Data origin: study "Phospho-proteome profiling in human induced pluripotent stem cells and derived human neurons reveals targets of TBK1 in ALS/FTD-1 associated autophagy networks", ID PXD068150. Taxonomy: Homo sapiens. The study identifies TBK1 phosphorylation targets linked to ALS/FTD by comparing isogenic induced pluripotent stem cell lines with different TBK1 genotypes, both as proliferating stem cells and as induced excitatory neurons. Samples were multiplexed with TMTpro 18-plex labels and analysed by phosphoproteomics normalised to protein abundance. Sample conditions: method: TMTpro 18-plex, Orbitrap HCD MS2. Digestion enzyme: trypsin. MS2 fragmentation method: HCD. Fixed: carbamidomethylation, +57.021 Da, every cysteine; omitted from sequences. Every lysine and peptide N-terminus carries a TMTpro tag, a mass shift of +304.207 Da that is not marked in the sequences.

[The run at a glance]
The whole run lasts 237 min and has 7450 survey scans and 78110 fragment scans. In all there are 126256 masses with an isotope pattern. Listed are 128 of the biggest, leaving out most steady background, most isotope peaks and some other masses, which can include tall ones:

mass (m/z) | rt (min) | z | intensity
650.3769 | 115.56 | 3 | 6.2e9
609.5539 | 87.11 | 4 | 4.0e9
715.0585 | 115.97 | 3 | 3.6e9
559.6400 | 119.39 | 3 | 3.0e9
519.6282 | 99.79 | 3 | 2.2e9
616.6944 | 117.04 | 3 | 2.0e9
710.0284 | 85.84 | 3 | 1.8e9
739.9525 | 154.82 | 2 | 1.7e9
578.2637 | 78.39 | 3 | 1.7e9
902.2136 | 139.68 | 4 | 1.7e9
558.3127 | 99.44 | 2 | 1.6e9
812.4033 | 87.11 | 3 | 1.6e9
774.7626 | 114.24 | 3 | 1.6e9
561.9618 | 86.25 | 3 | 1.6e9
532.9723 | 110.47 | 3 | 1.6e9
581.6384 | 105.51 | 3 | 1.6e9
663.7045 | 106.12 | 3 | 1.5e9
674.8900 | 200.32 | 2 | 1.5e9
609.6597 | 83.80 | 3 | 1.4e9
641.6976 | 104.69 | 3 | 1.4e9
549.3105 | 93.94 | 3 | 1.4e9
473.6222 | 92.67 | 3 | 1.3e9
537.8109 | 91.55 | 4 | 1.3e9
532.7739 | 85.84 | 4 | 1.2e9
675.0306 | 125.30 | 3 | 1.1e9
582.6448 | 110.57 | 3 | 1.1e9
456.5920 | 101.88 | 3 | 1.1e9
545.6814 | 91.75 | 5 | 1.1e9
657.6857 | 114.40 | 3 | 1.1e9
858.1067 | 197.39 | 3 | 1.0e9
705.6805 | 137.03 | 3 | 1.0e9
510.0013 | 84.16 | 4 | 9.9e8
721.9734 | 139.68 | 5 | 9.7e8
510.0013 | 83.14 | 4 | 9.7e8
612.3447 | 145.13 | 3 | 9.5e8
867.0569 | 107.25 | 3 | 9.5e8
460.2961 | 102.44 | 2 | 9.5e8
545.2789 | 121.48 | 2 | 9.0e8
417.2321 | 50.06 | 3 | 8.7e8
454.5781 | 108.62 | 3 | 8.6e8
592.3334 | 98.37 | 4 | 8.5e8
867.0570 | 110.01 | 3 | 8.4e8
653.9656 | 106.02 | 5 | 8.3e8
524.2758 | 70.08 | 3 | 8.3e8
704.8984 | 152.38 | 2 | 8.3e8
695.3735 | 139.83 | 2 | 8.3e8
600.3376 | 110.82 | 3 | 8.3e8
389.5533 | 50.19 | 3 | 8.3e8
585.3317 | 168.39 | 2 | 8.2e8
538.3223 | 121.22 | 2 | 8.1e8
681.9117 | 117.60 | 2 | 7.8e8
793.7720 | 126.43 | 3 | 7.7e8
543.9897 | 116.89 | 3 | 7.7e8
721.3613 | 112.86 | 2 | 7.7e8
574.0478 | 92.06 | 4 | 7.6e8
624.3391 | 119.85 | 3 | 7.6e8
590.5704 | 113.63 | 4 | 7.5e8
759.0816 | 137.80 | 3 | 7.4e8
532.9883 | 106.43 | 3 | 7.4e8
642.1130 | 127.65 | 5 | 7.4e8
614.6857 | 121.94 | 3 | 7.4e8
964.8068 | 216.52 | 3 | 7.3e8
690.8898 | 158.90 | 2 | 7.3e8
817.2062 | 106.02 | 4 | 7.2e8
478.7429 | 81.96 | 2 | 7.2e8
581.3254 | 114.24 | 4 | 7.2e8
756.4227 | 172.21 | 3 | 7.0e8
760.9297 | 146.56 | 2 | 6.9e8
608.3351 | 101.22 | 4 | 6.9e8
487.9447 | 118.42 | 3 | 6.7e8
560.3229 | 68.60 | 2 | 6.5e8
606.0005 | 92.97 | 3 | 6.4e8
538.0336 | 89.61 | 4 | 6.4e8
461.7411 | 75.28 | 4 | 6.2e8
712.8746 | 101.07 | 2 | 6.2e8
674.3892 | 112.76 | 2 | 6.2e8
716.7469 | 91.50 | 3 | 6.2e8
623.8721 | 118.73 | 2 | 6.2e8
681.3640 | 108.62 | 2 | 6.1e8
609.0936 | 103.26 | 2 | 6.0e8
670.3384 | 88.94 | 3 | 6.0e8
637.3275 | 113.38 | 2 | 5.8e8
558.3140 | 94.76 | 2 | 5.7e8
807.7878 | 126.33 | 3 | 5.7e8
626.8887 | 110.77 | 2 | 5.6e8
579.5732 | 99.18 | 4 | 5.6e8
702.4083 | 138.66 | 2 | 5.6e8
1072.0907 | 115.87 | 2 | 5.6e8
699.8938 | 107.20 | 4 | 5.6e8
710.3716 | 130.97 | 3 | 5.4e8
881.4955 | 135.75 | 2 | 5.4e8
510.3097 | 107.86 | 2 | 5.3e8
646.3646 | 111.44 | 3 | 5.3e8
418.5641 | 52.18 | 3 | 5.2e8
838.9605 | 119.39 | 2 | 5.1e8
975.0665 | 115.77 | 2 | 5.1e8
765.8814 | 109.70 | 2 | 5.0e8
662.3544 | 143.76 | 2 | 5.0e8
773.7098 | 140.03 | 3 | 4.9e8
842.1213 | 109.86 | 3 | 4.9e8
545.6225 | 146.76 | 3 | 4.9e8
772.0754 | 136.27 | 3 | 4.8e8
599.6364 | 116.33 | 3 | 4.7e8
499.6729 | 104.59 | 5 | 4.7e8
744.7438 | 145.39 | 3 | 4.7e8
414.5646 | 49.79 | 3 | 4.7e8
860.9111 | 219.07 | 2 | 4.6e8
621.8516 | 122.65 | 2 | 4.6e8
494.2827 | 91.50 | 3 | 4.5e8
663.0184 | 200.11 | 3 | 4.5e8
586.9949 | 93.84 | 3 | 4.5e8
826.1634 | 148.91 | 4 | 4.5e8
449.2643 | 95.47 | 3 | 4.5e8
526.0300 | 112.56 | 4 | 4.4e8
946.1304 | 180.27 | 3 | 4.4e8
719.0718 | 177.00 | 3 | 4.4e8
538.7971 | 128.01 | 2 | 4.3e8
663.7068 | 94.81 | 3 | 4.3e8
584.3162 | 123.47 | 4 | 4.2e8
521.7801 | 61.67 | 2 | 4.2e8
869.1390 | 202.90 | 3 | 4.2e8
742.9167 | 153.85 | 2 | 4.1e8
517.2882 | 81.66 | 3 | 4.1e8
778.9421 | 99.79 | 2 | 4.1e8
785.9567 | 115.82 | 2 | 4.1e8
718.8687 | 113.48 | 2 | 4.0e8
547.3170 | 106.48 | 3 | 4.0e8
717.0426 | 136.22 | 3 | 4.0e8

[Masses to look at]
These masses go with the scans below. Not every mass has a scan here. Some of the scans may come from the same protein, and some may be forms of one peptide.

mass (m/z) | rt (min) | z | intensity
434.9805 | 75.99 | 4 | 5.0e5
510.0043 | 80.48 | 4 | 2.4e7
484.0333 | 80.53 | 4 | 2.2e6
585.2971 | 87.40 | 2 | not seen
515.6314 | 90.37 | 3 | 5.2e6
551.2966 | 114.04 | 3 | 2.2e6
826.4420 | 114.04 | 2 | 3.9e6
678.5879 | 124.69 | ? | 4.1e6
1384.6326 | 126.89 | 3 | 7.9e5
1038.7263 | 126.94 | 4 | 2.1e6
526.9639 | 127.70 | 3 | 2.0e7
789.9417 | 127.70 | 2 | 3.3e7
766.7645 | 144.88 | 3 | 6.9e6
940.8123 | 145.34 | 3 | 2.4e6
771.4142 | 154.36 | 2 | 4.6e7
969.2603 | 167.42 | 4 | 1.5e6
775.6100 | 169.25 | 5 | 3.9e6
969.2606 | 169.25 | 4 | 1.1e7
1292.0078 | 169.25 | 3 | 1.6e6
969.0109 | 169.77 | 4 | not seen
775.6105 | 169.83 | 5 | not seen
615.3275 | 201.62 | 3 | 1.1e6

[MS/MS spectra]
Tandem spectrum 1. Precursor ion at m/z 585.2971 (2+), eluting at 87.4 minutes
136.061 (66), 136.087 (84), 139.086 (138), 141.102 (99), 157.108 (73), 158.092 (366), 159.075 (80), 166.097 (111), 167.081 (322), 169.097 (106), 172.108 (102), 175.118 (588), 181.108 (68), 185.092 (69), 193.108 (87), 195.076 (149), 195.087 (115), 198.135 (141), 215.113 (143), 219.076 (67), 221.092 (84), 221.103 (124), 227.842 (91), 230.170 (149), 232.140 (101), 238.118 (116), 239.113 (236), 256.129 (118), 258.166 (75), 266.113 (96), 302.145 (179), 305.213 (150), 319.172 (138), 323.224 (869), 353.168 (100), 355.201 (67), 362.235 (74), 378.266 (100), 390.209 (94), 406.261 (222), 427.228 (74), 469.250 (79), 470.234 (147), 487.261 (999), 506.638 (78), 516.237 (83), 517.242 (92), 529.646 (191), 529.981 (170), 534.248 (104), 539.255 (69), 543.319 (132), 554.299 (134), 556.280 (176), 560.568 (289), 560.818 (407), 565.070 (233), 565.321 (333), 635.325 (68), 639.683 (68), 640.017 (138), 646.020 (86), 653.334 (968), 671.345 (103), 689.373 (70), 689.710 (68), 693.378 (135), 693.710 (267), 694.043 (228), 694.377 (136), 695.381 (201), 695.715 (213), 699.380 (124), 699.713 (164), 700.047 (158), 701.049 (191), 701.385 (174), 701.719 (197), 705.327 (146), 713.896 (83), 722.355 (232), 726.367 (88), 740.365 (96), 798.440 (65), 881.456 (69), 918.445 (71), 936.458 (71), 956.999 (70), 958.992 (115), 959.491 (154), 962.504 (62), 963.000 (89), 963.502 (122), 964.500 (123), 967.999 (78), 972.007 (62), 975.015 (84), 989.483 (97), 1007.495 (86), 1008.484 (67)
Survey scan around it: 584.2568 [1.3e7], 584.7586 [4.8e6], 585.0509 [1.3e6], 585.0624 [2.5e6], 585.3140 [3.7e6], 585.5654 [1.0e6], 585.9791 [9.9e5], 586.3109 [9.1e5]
Hits: not identified

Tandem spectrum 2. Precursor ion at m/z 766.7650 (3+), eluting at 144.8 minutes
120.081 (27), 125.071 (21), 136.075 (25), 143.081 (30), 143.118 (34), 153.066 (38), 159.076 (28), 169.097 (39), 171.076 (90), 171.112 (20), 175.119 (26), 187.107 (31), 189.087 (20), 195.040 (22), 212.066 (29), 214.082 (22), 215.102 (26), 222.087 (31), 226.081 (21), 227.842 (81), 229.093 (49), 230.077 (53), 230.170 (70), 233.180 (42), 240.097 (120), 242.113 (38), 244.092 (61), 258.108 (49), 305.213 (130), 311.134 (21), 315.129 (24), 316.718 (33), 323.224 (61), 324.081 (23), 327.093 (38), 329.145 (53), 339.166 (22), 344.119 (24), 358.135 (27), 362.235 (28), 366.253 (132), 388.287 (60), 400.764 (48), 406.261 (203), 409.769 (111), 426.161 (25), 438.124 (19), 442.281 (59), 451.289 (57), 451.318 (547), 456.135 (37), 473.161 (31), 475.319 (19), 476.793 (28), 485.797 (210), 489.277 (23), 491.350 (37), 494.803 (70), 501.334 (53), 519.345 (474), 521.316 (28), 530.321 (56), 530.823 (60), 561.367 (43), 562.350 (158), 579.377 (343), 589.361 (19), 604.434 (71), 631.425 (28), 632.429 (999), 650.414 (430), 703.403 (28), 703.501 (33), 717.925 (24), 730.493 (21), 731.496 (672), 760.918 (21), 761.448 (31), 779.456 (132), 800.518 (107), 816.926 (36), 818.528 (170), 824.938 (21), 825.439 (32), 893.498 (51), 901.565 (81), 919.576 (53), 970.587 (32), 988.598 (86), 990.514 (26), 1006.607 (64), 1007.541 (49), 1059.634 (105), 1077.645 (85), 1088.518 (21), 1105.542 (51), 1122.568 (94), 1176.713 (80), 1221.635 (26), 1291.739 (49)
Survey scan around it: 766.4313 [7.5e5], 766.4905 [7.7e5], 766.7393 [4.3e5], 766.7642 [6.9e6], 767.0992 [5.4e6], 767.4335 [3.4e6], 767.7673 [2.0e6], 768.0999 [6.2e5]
Hits:
- TLLVSTSAVDNNEAQK (99%)
Protein: RNA-binding protein 26 (RBM26, Q5T8P6)
Peaks accounted for: internal AV-CO = 143.118, internal SA = 159.076, internal VS-H2O = 169.097, internal ST-H2O = 171.076, internal AV = 171.112, internal VS = 187.107, internal ST = 189.087, internal VD = 215.102, internal NE-H2O = 226.081, internal NN = 229.093, internal DN = 230.077, internal NE = 244.092, intact tag = 305.213, internal NEA = 315.129, internal VDN = 329.145, internal DNN = 344.119, internal NNE = 358.135, b1 = 406.261, y1 = 451.318, internal DNNE = 473.161, a2 = 491.350, b2-H2O = 501.334, b2 = 519.345, y2-H2O = 561.367, y2-NH3 = 562.350, y2 = 579.377, a3 = 604.434, b3 = 632.429, y3 = 650.414, a4 = 703.501, b4 = 731.496, y4-H2O = 761.448, y4 = 779.456, b5-H2O = 800.518, b5 = 818.528, y5 = 893.498, b6-H2O = 901.565, b6 = 919.576, b7-H2O = 988.598, y6-NH3 = 990.514, b7 = 1006.607, y6 = 1007.541, b8-H2O = 1059.634, b8 = 1077.645, y7-NH3 = 1105.542, y7 = 1122.568, b9 = 1176.713, y8 = 1221.635, b10 = 1291.739

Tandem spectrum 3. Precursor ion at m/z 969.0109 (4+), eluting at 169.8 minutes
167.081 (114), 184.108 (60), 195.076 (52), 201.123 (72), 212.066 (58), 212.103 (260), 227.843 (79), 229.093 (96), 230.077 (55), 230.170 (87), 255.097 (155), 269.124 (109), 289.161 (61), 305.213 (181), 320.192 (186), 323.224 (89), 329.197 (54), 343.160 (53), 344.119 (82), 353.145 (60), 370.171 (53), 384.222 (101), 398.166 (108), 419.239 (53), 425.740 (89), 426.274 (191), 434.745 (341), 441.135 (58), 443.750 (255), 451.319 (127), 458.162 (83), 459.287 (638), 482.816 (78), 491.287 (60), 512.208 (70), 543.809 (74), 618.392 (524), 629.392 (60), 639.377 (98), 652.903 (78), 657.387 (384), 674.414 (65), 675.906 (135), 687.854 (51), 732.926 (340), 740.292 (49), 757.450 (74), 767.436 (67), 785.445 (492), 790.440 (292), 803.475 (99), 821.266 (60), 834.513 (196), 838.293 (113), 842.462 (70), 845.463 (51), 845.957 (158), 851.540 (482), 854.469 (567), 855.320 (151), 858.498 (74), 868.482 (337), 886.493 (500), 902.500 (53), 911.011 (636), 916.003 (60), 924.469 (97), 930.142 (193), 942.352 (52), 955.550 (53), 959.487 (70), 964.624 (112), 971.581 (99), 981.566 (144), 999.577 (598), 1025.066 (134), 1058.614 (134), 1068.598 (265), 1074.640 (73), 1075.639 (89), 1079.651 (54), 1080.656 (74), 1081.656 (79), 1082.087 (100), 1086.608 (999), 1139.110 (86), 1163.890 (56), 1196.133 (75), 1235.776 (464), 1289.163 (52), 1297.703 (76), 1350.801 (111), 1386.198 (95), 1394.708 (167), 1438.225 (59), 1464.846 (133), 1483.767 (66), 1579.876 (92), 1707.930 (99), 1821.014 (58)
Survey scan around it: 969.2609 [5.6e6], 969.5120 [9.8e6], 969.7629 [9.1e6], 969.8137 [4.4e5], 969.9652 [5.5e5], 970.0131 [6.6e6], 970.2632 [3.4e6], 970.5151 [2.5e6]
Hits:
- PGPTQTLSPNGENNNDIIQDNNGTIIPFRK (90%)
Protein: Microtubule-associated protein RP/EB family member 2 (MAPRE2, Q15555)
Peaks accounted for: internal PN-CO = 184.108, internal LS = 201.123, internal PN = 212.103, internal NN = 229.093, internal ND = 230.077, internal PNG = 269.124, intact tag = 305.213, internal NDI = 343.160, internal NND = 344.119, internal PNGE = 398.166, y4(2+) = 426.274, y1 = 451.319, internal NNND = 458.162, b2 = 459.287, y5(2+) = 482.816, internal PNGEN = 512.208, y8(2+) = 618.392, a4 = 629.392, b4-H2O = 639.377, b4 = 657.387, a5 = 757.450, b5-H2O = 767.436, b5 = 785.445, y4-NH3 = 834.513, y12-NH3(2+) = 845.463, y4 = 851.540, a6 = 858.498, b6-H2O = 868.482, b6 = 886.493, y5 = 964.624, a7 = 971.581, b7-H2O = 981.566, b7 = 999.577, a8 = 1058.614, b8-H2O = 1068.598, b8 = 1086.608, y8 = 1235.776, b10 = 1297.703, b12 = 1483.767

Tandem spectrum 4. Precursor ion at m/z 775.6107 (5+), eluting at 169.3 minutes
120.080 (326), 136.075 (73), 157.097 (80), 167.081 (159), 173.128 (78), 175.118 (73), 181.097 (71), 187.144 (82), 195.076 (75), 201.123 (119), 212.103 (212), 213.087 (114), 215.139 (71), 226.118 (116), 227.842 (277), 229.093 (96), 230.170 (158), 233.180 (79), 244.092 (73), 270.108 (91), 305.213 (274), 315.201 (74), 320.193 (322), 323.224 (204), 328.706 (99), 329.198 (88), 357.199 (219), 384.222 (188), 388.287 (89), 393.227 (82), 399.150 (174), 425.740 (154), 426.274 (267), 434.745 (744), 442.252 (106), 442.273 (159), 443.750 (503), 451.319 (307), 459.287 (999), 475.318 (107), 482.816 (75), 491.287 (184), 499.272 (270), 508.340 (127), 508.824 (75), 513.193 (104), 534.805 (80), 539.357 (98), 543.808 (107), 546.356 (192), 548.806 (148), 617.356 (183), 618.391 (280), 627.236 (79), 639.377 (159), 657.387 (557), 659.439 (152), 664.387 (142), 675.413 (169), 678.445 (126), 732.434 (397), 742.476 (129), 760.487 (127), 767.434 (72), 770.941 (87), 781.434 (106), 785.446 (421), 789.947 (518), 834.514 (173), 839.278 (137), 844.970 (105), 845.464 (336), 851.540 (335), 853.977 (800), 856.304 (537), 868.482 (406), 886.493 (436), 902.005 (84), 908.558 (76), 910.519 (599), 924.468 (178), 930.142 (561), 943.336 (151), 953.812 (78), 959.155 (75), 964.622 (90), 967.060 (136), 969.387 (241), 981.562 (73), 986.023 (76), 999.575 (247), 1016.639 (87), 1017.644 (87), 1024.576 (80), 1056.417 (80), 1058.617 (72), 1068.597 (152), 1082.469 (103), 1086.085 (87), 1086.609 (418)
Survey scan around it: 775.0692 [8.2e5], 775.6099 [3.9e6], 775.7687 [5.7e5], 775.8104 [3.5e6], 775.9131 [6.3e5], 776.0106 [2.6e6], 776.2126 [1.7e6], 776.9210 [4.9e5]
Hits:
- PGPTQTLSPN[Deamidated]GENNNDIIQDNNGTIIPFRK (45%)
- PGPTQTLSPNGEN[Deamidated]NNDIIQDNNGTIIPFRK (15%)
- PGPTQTLSPNGENNN[Deamidated]DIIQDNNGTIIPFRK (15%)
- PGPTQTLSPNGENN[Deamidated]NDIIQDNNGTIIPFRK (10%)
Protein: Microtubule-associated protein RP/EB family member 2 (MAPRE2, Q15555)
Peaks accounted for (top candidate): imm F = 120.080, internal LS-CO = 173.128, internal TL-CO = 187.144, internal LS = 201.123, internal PN[Deamidated] = 213.087, internal TL = 215.139, internal NN = 229.093, internal EN = 244.092, internal PN[Deamidated]G = 270.108, intact tag = 305.213, internal PN[Deamidated]GE = 399.150, y4(2+) = 426.274, y1 = 451.319, b2 = 459.287, y5(2+) = 482.816, internal PN[Deamidated]GEN = 513.193, y6(2+) = 539.357, y8(2+) = 618.391, internal PN[Deamidated]GENN = 627.236, b4-H2O = 639.377, b4 = 657.387, y9(2+) = 675.413, y10(2+) = 732.434, b5-H2O = 767.434, y11-NH3(2+) = 781.434, b5 = 785.446, y11(2+) = 789.947, y4-NH3 = 834.514, y12-H2O(2+) = 844.970, y12-NH3(2+) = 845.464, y4 = 851.540, y12(2+) = 853.977, b6-H2O = 868.482, b6 = 886.493, y13-NH3(2+) = 902.005, y13(2+) = 910.519, y22(3+) = 930.142, y23(3+) = 959.155, y5 = 964.622, y14(2+) = 967.060, b7-H2O = 981.562, b7 = 999.575, y15(2+) = 1024.576, a8 = 1058.617, b8-H2O = 1068.597, b8 = 1086.609

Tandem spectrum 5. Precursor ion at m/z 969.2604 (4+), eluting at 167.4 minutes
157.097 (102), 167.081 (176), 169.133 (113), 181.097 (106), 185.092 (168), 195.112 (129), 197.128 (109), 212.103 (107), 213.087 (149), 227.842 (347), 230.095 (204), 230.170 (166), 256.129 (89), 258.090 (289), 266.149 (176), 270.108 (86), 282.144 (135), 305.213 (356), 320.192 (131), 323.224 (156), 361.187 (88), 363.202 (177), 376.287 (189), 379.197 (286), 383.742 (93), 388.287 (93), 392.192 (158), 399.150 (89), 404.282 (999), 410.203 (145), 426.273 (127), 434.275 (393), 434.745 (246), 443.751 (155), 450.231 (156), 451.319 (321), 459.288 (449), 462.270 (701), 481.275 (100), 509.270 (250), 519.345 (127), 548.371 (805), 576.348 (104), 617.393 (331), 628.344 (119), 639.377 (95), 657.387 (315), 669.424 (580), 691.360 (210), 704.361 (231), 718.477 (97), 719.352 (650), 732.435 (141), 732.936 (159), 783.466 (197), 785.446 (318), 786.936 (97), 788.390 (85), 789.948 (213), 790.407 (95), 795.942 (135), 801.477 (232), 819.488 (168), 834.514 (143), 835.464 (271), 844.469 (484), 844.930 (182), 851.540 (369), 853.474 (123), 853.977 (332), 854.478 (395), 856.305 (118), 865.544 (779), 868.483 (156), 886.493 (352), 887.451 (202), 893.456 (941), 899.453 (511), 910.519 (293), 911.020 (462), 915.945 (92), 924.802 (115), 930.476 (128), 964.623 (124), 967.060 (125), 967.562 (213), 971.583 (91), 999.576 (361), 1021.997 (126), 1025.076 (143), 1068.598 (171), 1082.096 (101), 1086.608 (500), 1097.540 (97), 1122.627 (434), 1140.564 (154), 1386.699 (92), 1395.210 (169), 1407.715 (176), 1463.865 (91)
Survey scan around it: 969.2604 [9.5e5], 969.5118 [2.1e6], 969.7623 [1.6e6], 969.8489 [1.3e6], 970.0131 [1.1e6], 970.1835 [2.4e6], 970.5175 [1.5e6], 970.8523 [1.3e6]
Hits:
- PGPTQTLSPN[Deamidated]GENNNDIIQDNNGTIIPFRK (40%)
- PGPTQTLSPNGENNN[Deamidated]DIIQDNNGTIIPFRK (25%)
- PGPTQTLSPNGEN[Deamidated]NNDIIQDNNGTIIPFRK (10%)
- PGPTQTLSPNGENN[Deamidated]NDIIQDNNGTIIPFRK (10%)
These differ only in where the modification sits.
Protein: Microtubule-associated protein RP/EB family member 2 (MAPRE2, Q15555)
Peaks accounted for (top candidate): internal GPT = 256.129, internal PN[Deamidated]G = 270.108, intact tag = 305.213, internal PN[Deamidated]GE = 399.150, y4(2+) = 426.273, y1 = 451.319, b2 = 459.288, b4-H2O = 639.377, b4 = 657.387, y10(2+) = 732.435, y10(2+)+i = 732.936, b5 = 785.446, y11(2+) = 789.948, y4-NH3 = 834.514, y4 = 851.540, y12(2+) = 853.977, y12(2+)+i = 854.478, b6-H2O = 868.483, b6 = 886.493, y13(2+) = 910.519, y13(2+)+i = 911.020, y5 = 964.623, y14(2+) = 967.060, y14(2+)+i = 967.562, a7 = 971.583, b7 = 999.576, b8-H2O = 1068.598, b8 = 1086.608, y10 = 1463.865

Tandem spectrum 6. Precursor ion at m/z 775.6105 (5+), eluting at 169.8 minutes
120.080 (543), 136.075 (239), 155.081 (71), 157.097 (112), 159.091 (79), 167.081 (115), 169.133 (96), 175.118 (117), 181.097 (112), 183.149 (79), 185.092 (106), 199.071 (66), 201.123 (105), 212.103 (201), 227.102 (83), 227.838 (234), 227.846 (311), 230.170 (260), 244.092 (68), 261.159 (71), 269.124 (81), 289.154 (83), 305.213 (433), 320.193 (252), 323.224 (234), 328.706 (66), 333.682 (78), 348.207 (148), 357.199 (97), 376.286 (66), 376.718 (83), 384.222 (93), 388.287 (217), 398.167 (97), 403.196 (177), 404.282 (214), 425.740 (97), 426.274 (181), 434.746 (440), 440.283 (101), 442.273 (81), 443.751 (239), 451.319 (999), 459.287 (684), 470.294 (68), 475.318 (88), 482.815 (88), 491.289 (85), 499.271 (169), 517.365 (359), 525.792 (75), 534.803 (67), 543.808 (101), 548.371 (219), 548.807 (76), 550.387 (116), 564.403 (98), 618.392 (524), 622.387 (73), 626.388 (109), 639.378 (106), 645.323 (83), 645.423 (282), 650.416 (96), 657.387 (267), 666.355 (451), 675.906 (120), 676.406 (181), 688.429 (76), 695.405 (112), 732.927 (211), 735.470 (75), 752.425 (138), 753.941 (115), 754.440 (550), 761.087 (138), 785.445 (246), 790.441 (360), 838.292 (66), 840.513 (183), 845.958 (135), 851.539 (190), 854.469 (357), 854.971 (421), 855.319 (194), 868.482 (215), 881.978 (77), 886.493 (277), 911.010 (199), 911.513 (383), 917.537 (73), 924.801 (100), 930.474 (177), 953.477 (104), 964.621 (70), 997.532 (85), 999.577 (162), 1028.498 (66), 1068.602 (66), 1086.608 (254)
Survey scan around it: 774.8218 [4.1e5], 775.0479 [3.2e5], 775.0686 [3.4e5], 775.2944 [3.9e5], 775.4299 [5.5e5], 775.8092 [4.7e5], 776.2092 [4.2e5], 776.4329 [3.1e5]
Against scan 3, this peptide measures about 1.00 Da heavier. Recurring here: scan 3's b7, b8, y1, y4, y4(2+), y5, y5(2+) and y8(2+).
Hits:
- PGPTQTLSPNGENNNDIIQDNN[Deamidated]GTIIPFRK (95%)
Protein: Microtubule-associated protein RP/EB family member 2 (MAPRE2, Q15555)
Peaks accounted for: imm F = 120.080, internal PNG = 269.124, intact tag = 305.213, internal PNGE = 398.167, y4(2+) = 426.274, y1 = 451.319, b2 = 459.287, y5(2+) = 482.815, y8(2+) = 618.392, b4-H2O = 639.378, b4 = 657.387, y9(2+) = 675.906, y9(2+)+i = 676.406, y10(2+) = 732.927, b5 = 785.445, y11(2+) = 790.441, y12-NH3(2+) = 845.958, y4 = 851.539, y12(2+) = 854.469, y12(2+)+i = 854.971, b6-H2O = 868.482, b6 = 886.493, y13(2+) = 911.010, y13(2+)+i = 911.513, y5 = 964.621, b7 = 999.577, b8-H2O = 1068.602, b8 = 1086.608

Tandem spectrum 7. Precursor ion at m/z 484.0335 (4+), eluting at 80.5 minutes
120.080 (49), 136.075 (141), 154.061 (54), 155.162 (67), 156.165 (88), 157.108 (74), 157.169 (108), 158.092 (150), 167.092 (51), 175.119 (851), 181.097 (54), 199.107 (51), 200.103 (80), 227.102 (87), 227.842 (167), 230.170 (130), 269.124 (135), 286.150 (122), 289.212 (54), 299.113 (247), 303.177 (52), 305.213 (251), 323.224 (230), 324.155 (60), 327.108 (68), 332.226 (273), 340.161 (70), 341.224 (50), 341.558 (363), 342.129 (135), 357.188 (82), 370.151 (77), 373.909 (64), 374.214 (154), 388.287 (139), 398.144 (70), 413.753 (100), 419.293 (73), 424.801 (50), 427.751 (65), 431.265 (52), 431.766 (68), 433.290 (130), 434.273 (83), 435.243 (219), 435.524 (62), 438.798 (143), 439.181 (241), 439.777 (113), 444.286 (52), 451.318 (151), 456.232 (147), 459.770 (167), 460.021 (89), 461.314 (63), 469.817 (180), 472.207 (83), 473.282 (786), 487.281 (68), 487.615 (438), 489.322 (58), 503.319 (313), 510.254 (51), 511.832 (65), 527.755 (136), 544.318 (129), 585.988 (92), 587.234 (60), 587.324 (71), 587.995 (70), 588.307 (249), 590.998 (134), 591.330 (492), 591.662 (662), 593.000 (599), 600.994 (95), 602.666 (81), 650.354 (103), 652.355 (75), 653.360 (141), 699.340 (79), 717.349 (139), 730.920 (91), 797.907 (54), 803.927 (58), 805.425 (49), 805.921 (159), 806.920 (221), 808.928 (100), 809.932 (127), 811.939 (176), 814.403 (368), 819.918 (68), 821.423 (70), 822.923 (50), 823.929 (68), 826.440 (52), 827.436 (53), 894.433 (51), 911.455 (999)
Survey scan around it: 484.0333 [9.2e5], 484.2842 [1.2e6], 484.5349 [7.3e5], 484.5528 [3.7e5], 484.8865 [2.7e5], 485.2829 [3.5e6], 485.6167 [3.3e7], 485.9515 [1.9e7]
Hits:
- RKEPPEDVAQR (99%)
Protein: tRNA (guanine(26)-N(2))-dimethyltransferase (TRMT1, Q9NXH9)
Peaks accounted for: y1-H2O = 157.108, y1-NH3 = 158.092, y1 = 175.119, y2-NH3 = 286.150, y2 = 303.177, intact tag = 305.213, internal EPP = 324.155, b3(3+) = 341.558, internal PED = 342.129, y3-NH3 = 357.188, b4(3+) = 373.909, y3 = 374.214, b2-NH3(2+) = 438.798, internal PPED = 439.181, y8(2+) = 456.232, b1 = 461.314, y4 = 473.282, b7(3+) = 487.615, b3-NH3(2+) = 503.319, b3(2+) = 511.832, b9(3+) = 544.318, y5 = 588.307, y6-H2O = 699.340, y6 = 717.349, b7(2+) = 730.920, y7 = 814.403, y8-NH3 = 894.433, y8 = 911.455

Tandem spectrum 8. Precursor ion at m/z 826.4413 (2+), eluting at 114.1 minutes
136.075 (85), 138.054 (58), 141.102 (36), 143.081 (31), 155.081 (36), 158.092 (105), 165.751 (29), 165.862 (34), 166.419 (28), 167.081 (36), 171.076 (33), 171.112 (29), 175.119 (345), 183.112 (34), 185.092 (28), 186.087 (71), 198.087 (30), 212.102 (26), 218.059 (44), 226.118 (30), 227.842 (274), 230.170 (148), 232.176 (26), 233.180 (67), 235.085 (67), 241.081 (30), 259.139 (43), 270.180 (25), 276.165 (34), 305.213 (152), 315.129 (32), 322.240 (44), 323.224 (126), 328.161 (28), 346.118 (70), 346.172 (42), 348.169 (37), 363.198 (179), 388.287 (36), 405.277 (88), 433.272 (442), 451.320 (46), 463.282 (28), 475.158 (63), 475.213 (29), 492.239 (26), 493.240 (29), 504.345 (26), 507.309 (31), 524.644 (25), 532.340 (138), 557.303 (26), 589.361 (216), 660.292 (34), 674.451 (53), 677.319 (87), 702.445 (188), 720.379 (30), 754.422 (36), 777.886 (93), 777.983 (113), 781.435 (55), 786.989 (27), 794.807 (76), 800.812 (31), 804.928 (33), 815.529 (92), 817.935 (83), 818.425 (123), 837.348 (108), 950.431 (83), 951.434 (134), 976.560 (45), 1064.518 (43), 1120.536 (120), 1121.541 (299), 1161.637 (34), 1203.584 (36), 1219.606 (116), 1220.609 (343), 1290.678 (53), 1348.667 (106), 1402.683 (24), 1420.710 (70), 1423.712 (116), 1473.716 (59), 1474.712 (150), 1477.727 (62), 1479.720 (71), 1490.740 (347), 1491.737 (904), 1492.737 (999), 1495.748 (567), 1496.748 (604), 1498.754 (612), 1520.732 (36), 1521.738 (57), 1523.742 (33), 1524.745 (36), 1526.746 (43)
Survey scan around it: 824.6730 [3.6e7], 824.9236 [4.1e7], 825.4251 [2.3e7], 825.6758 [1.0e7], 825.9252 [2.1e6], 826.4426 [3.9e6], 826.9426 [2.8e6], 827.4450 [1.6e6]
Hits:
- QVGIICGQESTR (99%)
Protein: TGF-beta-activated kinase 1 and MAP3K7-binding protein 1 (TAB1, Q15750)
Peaks accounted for: y1-NH3 = 158.092, y1 = 175.119, y2-NH3 = 259.139, internal VGI = 270.180, y2 = 276.165, intact tag = 305.213, internal GQE = 315.129, internal CGQ = 346.118, y3-NH3 = 346.172, y3 = 363.198, a1 = 405.277, b1 = 433.272, internal CGQE = 475.158, y4-NH3 = 475.213, y4 = 492.239, a2 = 504.345, b2 = 532.340, b3 = 589.361, y6-NH3 = 660.292, a4 = 674.451, y6 = 677.319, b4 = 702.445, b5 = 815.529, y7 = 837.348, y8 = 950.431, y10 = 1120.536, y11 = 1219.606

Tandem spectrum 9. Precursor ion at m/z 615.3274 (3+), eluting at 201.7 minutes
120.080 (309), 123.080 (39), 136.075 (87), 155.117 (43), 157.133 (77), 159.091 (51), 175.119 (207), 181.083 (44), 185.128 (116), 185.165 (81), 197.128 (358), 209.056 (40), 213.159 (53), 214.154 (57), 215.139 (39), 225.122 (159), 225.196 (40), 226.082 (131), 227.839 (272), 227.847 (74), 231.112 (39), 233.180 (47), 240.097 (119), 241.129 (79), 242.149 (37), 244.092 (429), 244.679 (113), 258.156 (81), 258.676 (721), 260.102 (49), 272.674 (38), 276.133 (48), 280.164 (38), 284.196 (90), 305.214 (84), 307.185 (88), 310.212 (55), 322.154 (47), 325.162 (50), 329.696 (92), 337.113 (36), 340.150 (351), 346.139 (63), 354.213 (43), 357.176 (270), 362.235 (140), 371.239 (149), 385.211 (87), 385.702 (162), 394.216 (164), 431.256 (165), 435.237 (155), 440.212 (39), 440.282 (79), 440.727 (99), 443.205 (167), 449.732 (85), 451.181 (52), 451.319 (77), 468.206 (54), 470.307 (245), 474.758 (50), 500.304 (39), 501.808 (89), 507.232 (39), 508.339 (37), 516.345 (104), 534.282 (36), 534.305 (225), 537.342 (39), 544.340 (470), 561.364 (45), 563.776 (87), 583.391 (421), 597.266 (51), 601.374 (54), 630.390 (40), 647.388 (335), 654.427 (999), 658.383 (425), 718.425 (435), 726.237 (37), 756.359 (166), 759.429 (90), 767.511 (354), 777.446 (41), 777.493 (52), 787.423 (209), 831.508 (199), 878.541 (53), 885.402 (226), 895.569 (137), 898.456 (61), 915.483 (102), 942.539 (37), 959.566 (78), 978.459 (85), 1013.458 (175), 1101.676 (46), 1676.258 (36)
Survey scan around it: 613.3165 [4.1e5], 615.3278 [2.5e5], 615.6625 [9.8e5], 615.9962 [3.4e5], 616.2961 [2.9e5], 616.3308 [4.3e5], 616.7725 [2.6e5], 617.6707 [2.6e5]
Hits:
- GS[Phospho]LNEQIALVLM[Oxidation]R (99%)
Protein: Acyl-CoA-binding domain-containing protein 5 (ACBD5, Q5T8D3)
Peaks accounted for: y1 = 175.119, y2-CH4SO = 258.156, internal ALV = 284.196, intact tag = 305.214, y2 = 322.154, internal LNE = 357.176, b1 = 362.235, y3-CH4SO = 371.239, b2-H3PO4 = 431.256, y3 = 435.237, y4-CH4SO = 470.307, y4 = 534.305, b3-H3PO4 = 544.340, y5-CH4SO = 583.391, y5 = 647.388, y6-CH4SO = 654.427, y6 = 718.425, b4 = 756.359, y7-CH4SO = 767.511, b5-H3PO4 = 787.423, y7 = 831.508, b5 = 885.402, y8-CH4SO = 895.569, b6-H3PO4 = 915.483, y8-NH3 = 942.539, y8 = 959.566, b6 = 1013.458

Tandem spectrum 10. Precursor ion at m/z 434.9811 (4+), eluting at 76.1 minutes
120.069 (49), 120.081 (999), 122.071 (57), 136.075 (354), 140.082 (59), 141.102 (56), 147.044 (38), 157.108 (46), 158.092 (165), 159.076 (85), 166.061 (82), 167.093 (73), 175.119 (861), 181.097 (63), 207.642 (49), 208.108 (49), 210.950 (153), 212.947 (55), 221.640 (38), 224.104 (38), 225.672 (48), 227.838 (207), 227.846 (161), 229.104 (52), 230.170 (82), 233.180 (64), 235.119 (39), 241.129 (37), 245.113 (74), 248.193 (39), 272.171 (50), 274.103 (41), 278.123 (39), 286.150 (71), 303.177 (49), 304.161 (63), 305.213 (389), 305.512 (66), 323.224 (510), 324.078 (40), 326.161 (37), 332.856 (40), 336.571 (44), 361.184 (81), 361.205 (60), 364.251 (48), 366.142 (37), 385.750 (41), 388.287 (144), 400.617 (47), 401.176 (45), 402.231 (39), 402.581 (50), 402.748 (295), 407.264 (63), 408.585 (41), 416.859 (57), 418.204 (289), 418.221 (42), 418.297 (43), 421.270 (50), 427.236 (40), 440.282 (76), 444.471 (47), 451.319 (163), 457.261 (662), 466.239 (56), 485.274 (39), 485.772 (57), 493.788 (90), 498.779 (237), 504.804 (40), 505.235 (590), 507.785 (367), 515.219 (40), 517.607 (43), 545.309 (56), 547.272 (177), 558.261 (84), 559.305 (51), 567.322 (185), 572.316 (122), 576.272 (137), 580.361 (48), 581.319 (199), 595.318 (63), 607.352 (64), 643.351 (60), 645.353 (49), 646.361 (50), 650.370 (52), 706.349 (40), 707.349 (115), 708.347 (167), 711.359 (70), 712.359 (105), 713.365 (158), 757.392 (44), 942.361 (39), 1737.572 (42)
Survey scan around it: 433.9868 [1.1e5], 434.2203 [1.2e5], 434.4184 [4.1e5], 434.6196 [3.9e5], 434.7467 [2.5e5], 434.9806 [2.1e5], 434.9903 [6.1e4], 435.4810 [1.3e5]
Hits:
- RIHSDTFASGGER (99%)
Protein: TGF-beta-activated kinase 1 and MAP3K7-binding protein 1 (TAB1, Q15750)
Peaks accounted for: imm F = 120.081, y1-H2O = 157.108, y1-NH3 = 158.092, internal AS = 159.076, y1 = 175.119, y3(2+) = 181.097, y2-H2O = 286.150, y2 = 304.161, intact tag = 305.213, y3 = 361.184, y4-NH3 = 401.176, y4 = 418.204, b5(2+) = 457.261, b6-H2O(2+) = 498.779, y5 = 505.235, b6(2+) = 507.785, y6-H2O = 558.261, b7-H2O(2+) = 572.316, y6 = 576.272, b7(2+) = 581.319

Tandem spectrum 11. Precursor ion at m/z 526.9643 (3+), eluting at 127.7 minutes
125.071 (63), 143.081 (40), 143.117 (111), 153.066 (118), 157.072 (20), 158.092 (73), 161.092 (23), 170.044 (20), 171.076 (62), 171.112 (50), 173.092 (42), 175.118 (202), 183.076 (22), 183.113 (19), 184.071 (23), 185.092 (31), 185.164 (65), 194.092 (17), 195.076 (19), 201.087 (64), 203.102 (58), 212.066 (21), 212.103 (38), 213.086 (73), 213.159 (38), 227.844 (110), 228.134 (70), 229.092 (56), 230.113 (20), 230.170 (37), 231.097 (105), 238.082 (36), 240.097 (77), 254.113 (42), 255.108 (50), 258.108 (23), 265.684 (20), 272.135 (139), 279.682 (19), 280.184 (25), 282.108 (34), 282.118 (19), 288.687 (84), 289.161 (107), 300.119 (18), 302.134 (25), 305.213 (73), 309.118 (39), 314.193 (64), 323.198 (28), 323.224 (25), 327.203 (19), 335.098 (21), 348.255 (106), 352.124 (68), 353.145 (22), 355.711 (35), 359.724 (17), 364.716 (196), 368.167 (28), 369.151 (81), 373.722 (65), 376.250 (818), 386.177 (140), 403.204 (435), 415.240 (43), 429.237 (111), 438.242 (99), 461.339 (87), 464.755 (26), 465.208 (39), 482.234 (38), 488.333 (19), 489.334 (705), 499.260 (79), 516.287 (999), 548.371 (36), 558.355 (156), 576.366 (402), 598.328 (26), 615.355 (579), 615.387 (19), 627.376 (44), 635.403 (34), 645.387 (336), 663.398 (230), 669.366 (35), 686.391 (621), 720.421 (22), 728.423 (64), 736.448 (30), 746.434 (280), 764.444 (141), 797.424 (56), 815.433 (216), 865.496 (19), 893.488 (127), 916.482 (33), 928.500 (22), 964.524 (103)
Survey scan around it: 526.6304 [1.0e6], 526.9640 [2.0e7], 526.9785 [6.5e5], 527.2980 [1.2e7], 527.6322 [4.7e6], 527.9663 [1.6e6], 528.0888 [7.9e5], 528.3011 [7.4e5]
Hits:
- AISSTEAVLNNR (99%)
Protein: RNA-binding protein 26 (RBM26, Q5T8P6) (or a close relative)
Peaks accounted for: internal AV-CO = 143.117, y1-NH3 = 158.092, internal AV = 171.112, internal EA-CO = 173.092, y1 = 175.118, internal EA-H2O = 183.076, internal VL-CO = 185.164, internal EA = 201.087, internal TE-CO = 203.102, internal TE-H2O = 213.086, internal VL = 213.159, internal LN = 228.134, internal NN = 229.092, internal TE = 231.097, y2-NH3 = 272.135, y2 = 289.161, internal TEA = 302.134, intact tag = 305.213, internal VLN = 327.203, a1 = 348.255, b1 = 376.250, y3-NH3 = 386.177, y3 = 403.204, a2 = 461.339, b2 = 489.334, y4-NH3 = 499.260, y4 = 516.287, a3 = 548.371, b3-H2O = 558.355, b3 = 576.366, y5-NH3 = 598.328, y5 = 615.355, a4 = 635.403, b4-H2O = 645.387, b4 = 663.398, y6-NH3 = 669.366, y6 = 686.391, a5 = 736.448, b5-H2O = 746.434, b5 = 764.444, y7-H2O = 797.424, y7 = 815.433, a6 = 865.496, b6 = 893.488, y8 = 916.482, b7 = 964.524

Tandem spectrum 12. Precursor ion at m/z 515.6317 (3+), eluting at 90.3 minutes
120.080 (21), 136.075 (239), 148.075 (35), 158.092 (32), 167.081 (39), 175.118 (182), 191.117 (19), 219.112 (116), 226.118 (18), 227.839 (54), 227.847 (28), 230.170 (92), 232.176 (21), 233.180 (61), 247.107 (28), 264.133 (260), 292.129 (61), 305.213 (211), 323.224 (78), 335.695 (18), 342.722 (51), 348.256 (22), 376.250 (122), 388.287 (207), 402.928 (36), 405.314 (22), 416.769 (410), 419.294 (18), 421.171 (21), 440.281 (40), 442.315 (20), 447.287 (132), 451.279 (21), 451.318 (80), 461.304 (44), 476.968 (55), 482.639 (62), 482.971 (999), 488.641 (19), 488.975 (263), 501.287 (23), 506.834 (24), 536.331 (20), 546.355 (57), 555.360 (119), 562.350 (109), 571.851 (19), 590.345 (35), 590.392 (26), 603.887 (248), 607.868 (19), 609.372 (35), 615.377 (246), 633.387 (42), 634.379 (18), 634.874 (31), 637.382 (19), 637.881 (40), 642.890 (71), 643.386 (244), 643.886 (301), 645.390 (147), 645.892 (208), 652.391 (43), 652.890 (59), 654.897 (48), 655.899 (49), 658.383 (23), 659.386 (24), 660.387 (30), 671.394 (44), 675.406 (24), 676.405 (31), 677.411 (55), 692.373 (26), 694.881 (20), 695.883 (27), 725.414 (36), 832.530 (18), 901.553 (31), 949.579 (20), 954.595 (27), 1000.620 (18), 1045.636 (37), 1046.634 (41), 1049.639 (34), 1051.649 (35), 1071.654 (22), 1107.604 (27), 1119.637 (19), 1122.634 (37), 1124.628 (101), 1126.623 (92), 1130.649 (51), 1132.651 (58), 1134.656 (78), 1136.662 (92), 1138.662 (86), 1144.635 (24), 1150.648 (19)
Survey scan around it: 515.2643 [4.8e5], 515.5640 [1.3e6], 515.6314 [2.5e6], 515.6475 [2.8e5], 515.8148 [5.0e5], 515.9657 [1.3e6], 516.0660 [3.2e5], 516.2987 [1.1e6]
Hits:
- AAVS[Phospho]PQKR (70%)
Protein: Breast cancer metastasis-suppressor 1 (BRMS1, Q9HCU9), if the peptide is right
Peaks accounted for: y1-NH3 = 158.092, y1 = 175.118, intact tag = 305.213, a1 = 348.256, b1 = 376.250, y4(2+) = 416.769, a2 = 419.294, b2 = 447.287, y5-H3PO4(2+) = 451.279, precursor-H3PO4(3+) = 482.971, y7-H3PO4(2+) = 536.331, b3 = 546.355, y2-NH3 = 590.392, b4-H3PO4 = 615.377, y4 = 832.530, y5-H3PO4 = 901.553, y6-H3PO4 = 1000.620, y7-H3PO4 = 1071.654

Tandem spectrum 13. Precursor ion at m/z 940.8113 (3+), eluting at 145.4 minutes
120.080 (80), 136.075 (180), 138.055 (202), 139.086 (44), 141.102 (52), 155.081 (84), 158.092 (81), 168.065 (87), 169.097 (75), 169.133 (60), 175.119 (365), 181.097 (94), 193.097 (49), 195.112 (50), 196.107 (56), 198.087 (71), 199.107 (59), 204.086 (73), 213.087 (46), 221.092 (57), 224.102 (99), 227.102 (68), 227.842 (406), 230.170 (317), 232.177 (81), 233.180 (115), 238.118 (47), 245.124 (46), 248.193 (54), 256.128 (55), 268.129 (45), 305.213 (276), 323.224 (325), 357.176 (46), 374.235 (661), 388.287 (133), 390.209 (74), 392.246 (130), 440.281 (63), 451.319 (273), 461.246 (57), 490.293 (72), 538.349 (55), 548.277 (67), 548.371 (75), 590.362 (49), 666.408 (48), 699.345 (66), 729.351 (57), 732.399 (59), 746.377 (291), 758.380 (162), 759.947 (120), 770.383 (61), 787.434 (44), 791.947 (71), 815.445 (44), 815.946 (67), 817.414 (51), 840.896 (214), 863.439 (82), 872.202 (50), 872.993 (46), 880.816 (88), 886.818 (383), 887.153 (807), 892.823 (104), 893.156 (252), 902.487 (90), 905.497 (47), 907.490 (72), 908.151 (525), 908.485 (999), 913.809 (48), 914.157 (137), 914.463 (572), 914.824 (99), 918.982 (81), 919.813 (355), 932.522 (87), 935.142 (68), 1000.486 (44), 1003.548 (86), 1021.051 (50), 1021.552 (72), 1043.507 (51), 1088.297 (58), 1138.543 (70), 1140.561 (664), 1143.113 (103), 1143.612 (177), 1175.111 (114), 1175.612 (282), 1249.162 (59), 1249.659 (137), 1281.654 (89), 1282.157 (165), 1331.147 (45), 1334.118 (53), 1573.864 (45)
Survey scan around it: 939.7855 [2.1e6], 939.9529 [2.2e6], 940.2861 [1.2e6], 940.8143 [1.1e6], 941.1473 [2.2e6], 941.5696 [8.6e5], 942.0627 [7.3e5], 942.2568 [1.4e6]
Hits:
- S[Phospho]PFGGLGTM[Oxidation]KPEPAPTSAGASR (98%)
Protein: Trinucleotide repeat-containing gene 18 protein (TNRC18, O15417)
Peaks accounted for: imm F = 120.080, y1-NH3 = 158.092, y1 = 175.119, y2-NH3 = 245.124, intact tag = 305.213, internal APTS = 357.176, y4 = 390.209, y5 = 461.246, y6 = 548.277, y8-NH3 = 729.351, b5-H3PO4 = 732.399, y8 = 746.377, b10-H3PO4(2+) = 791.947, y9 = 817.414, precursor-H3PO4(3+) = 908.151, precursor-H3PO4(3+)+i = 908.485, y10 = 914.463, precursor-NH3(3+) = 935.142, b7 = 1000.486, b8-H3PO4 = 1003.548, y11 = 1043.507, y12 = 1140.561, y21-CH4SO(2+) = 1143.113, y21-CH4SO(2+)+i = 1143.612, y21(2+) = 1175.111, y21(2+)+i = 1175.612

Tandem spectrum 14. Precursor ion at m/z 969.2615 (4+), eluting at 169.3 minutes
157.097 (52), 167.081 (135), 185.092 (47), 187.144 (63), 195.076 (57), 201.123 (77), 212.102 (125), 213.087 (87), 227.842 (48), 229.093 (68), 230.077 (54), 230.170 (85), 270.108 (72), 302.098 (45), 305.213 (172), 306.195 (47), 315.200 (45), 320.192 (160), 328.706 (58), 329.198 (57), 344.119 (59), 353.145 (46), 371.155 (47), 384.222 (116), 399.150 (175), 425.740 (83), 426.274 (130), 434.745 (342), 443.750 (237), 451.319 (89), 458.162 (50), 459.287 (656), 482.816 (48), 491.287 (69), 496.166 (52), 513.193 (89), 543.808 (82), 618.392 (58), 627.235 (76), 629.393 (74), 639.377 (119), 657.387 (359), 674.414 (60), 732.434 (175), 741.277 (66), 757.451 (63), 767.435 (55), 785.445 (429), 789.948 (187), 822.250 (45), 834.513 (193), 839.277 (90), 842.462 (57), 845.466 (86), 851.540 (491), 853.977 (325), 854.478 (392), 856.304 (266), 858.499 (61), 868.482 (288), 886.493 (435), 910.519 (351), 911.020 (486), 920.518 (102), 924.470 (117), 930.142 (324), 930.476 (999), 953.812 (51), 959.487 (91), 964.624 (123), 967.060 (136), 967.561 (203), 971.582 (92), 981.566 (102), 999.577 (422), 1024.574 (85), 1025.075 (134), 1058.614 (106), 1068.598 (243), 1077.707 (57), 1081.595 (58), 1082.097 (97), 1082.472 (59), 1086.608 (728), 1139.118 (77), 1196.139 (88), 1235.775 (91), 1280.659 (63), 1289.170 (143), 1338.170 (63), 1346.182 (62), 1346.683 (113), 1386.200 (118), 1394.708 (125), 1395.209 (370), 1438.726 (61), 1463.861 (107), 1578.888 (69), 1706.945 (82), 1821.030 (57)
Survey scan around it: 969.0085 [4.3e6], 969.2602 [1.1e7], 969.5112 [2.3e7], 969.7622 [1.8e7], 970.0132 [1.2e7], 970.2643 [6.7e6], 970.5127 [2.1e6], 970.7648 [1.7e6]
Hits:
- PGPTQTLSPNGENN[Deamidated]NDIIQDNNGTIIPFRK (45%)
- PGPTQTLSPNGEN[Deamidated]NNDIIQDNNGTIIPFRK (20%)
- PGPTQTLSPNGENNN[Deamidated]DIIQDNNGTIIPFRK (20%)
- PGPTQTLSPN[Deamidated]GENNNDIIQDNNGTIIPFRK (10%)
These differ only in where the modification sits.
Protein: Microtubule-associated protein RP/EB family member 2 (MAPRE2, Q15555)
Peaks accounted for (top candidate): internal SP-CO = 157.097, internal SP-H2O = 167.081, internal SP = 185.092, internal LS = 201.123, internal PN = 212.102, internal NN = 229.093, internal NN[Deamidated] = 230.077, intact tag = 305.213, internal NN[Deamidated]N = 344.119, y4(2+) = 426.274, y1 = 451.319, b2 = 459.287, y5(2+) = 482.816, y8(2+) = 618.392, internal PNGENN[Deamidated] = 627.235, a4 = 629.393, b4-H2O = 639.377, b4 = 657.387, y10(2+) = 732.434, a5 = 757.451, b5-H2O = 767.435, b5 = 785.445, y11(2+) = 789.948, y4-NH3 = 834.513, y12-NH3(2+) = 845.466, y4 = 851.540, y12(2+) = 853.977, y12(2+)+i = 854.478, a6 = 858.499, b6-H2O = 868.482, b6 = 886.493, y13(2+) = 910.519, y13(2+)+i = 911.020, y22(3+) = 930.142, y22(3+)+i = 930.476, y5 = 964.624, y14(2+) = 967.060, y14(2+)+i = 967.561, a7 = 971.582, b7-H2O = 981.566, b7 = 999.577, y15(2+) = 1024.574, y15(2+)+i = 1025.075, a8 = 1058.614, b8-H2O = 1068.598, y6 = 1077.707, y16(2+) = 1081.595, y16(2+)+i = 1082.097, b8 = 1086.608, y17(2+) = 1139.118, y18(2+) = 1196.139, y8 = 1235.775, y20(2+) = 1289.170, y21(2+) = 1346.182, y21(2+)+i = 1346.683, y22-NH3(2+) = 1386.200, y22(2+) = 1394.708, y22(2+)+i = 1395.209, y10 = 1463.861, y11 = 1578.888, y12 = 1706.945

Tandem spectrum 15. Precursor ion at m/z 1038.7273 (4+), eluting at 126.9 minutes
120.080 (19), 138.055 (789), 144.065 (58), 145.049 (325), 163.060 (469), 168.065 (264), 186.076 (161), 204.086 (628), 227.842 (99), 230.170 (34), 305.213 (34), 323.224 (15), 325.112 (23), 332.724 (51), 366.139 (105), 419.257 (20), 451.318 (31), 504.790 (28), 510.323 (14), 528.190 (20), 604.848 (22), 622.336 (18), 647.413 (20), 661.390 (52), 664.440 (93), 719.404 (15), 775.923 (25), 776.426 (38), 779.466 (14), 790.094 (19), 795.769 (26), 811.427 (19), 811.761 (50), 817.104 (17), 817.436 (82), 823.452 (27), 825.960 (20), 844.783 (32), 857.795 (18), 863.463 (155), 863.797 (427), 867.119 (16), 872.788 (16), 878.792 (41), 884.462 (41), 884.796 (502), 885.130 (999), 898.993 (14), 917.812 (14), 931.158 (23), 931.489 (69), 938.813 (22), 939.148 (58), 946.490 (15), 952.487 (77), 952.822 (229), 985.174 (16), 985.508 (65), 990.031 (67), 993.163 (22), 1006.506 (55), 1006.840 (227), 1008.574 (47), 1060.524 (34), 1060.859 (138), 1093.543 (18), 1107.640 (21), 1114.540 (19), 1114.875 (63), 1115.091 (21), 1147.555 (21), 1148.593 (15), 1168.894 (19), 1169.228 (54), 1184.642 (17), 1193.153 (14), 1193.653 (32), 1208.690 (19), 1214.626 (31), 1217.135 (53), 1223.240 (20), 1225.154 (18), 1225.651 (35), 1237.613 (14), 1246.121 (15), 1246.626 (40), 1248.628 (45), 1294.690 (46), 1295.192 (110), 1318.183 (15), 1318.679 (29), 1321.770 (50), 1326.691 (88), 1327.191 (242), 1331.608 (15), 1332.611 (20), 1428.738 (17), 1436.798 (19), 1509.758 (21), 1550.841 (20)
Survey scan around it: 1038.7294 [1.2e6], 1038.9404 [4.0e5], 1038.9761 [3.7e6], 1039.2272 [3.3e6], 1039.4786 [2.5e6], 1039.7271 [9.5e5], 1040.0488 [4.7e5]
Hits:
- N[Glycan:HexNAc2Hex8]M[Oxidation]SFVNDLTVTQDGRK (90%)
Protein: Adipocyte plasma membrane-associated protein (APMAP, Q9HDC9)
Peaks accounted for: imm F = 120.080, ox HexNAc fragment = 138.055, ox HexNAc fragment = 144.065, ox HexNAc-2H2O = 168.065, ox HexNAc-H2O = 186.076, ox HexNAc = 204.086, intact tag = 305.213, y3(2+) = 332.724, ox HexHexNAc = 366.139, b1 = 419.257, y1 = 451.318, y6(2+) = 504.790, ox Hex2HexNAc = 528.190, y8(2+) = 604.848, y3-NH3 = 647.413, y9(2+) = 661.390, y3 = 664.440, y11(2+) = 775.923, y11(2+)+i = 776.426, y4 = 779.466, Y0(3+) = 817.104, Y1(3+) = 884.796, Y1(3+)+i = 885.130, y13(2+) = 898.993, Y2(3+) = 952.487, Y2(3+)+i = 952.822, Y3(3+) = 1006.506, y6 = 1008.574, Y4(3+) = 1060.524, y7 = 1107.640, Y5(3+) = 1114.540, Y5(3+)+i = 1114.875, y8 = 1208.690, Y0(2+) = 1225.154, Y0(2+)+i = 1225.651, y9 = 1321.770, Y1(2+) = 1326.691, Y1(2+)+i = 1327.191, y10 = 1436.798, y11 = 1550.841

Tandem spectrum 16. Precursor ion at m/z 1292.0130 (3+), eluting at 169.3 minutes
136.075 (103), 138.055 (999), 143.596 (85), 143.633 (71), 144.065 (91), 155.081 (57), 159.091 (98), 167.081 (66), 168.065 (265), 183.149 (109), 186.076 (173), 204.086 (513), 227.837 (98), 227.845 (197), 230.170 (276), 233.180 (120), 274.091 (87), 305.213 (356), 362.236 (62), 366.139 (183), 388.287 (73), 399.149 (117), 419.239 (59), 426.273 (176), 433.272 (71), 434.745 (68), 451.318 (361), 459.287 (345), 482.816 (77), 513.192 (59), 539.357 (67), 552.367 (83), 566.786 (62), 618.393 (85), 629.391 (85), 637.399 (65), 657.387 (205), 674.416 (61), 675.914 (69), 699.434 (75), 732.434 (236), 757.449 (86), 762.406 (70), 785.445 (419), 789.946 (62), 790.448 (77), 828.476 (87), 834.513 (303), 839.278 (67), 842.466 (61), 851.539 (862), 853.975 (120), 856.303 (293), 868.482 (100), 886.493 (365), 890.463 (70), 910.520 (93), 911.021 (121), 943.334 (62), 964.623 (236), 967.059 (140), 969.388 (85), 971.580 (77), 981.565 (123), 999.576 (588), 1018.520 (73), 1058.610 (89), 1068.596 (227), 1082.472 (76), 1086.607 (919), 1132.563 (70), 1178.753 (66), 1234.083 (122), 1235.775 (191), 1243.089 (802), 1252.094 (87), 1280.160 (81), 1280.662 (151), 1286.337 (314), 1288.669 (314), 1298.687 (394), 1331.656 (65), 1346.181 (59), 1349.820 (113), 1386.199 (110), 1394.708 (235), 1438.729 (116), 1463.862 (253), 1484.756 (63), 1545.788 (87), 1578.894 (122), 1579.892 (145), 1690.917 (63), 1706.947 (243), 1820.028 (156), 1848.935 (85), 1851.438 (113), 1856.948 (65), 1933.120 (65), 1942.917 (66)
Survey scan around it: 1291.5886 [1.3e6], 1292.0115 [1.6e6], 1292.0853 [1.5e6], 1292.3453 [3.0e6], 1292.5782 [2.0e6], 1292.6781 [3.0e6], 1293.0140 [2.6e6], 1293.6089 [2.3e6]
The same neutral mass as scan 6, at another charge. A modification may sit on another residue here, which would move the fragments between the two sites. Shared peaks include that scan's b7, b8, y1, y4, y4(2+), y5, y5(2+) and y8(2+).
Hits:
- PGPTQTLSPN[Deamidated]GENNNDIIQDNNGTIIPFRK (90%)
- GPPTQTLSPN[Deamidated]GENNNDIIQDNNGTIIPFRK (10%)
The peaks leave doubt about the order of one residue pair.
Protein: Microtubule-associated protein RP/EB family member 2 (MAPRE2, Q15555)
Peaks accounted for (top candidate): internal GP = 155.081, intact tag = 305.213, internal PN[Deamidated]GE = 399.149, y4(2+) = 426.273, y1 = 451.318, b2 = 459.287, y5(2+) = 482.816, internal PN[Deamidated]GEN = 513.192, y6(2+) = 539.357, y8(2+) = 618.393, a4 = 629.391, b4 = 657.387, y10(2+) = 732.434, a5 = 757.449, b5 = 785.445, y11(2+) = 789.946, y11(2+)+i = 790.448, y4-NH3 = 834.513, y4 = 851.539, y12(2+) = 853.975, b6-H2O = 868.482, b6 = 886.493, y13(2+) = 910.520, y13(2+)+i = 911.021, y5 = 964.623, y14(2+) = 967.059, a7 = 971.580, b7-H2O = 981.565, b7 = 999.576, a8 = 1058.610, b8-H2O = 1068.596, b8 = 1086.607, y7 = 1178.753, y8 = 1235.775, y20-NH3(2+) = 1280.160, y20-NH3(2+)+i = 1280.662, precursor-NH3(3+) = 1286.337, y20(2+) = 1288.669, b10 = 1298.687, y21(2+) = 1346.181, y9 = 1349.820, y22-NH3(2+) = 1386.199, y22(2+) = 1394.708, y10 = 1463.862, b12 = 1484.756, y11 = 1578.894, y11+i = 1579.892, y12 = 1706.947, y13 = 1820.028, y14 = 1933.120

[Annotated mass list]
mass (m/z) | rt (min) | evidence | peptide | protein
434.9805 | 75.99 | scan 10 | RIHSDTFASGGER | TAB1
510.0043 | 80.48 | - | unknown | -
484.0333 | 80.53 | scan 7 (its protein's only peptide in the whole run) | RKEPPEDVAQR | TRMT1 (rests on one peptide)
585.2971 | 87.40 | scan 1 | unknown | -
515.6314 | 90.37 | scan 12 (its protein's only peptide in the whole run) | AAVS[Phospho]PQKR (uncertain) | BRMS1, if the peptide is right (rests on one peptide)
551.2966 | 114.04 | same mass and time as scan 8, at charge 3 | QVGIICGQESTR | TAB1
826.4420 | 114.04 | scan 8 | QVGIICGQESTR | TAB1
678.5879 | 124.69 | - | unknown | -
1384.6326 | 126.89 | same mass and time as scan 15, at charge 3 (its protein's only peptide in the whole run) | N[Glycan:HexNAc2Hex8]M[Oxidation]SFVNDLTVTQDGRK | APMAP (rests on one peptide)
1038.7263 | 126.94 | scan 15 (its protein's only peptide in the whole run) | N[Glycan:HexNAc2Hex8]M[Oxidation]SFVNDLTVTQDGRK | APMAP (rests on one peptide)
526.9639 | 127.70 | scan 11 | AISSTEAVLNNR | RBM26 (or a close relative)
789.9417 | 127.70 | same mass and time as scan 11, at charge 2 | AISSTEAVLNNR | RBM26 (or a close relative)
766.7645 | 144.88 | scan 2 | TLLVSTSAVDNNEAQK | RBM26
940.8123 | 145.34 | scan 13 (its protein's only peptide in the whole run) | S[Phospho]PFGGLGTM[Oxidation]KPEPAPTSAGASR | TNRC18 (rests on one peptide)
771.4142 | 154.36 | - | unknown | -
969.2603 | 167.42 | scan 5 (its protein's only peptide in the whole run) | PGPTQTLSPN[Deamidated]GENNNDIIQDNNGTIIPFRK (site uncertain) | MAPRE2 (rests on one peptide)
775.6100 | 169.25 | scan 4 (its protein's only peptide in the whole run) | PGPTQTLSPN[Deamidated]GENNNDIIQDNNGTIIPFRK (uncertain) | MAPRE2 (rests on one peptide)
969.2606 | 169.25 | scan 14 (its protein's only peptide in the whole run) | PGPTQTLSPNGENN[Deamidated]NDIIQDNNGTIIPFRK (site uncertain) | MAPRE2 (rests on one peptide)
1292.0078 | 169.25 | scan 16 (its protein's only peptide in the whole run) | PGPTQTLSPN[Deamidated]GENNNDIIQDNNGTIIPFRK | MAPRE2 (rests on one peptide)
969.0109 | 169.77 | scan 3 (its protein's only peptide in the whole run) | PGPTQTLSPNGENNNDIIQDNNGTIIPFRK | MAPRE2 (rests on one peptide)
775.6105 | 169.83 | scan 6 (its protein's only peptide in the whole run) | PGPTQTLSPNGENNNDIIQDNN[Deamidated]GTIIPFRK | MAPRE2 (rests on one peptide)
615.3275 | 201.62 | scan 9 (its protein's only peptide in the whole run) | GS[Phospho]LNEQIALVLM[Oxidation]R | ACBD5 (rests on one peptide)

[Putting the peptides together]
- Scans 2 and 11: 2 peptides of RNA-binding protein 26 (RBM26, Q5T8P6). These scans cover residues 586-597 and 710-725 of its 1007 residues. 1 of the peptides could also come from a close relative.
- Scans 8 and 10: 2 peptides of TGF-beta-activated kinase 1 and MAP3K7-binding protein 1 (TAB1, Q15750). These scans cover residues 230-241 and 336-348 of its 504 residues.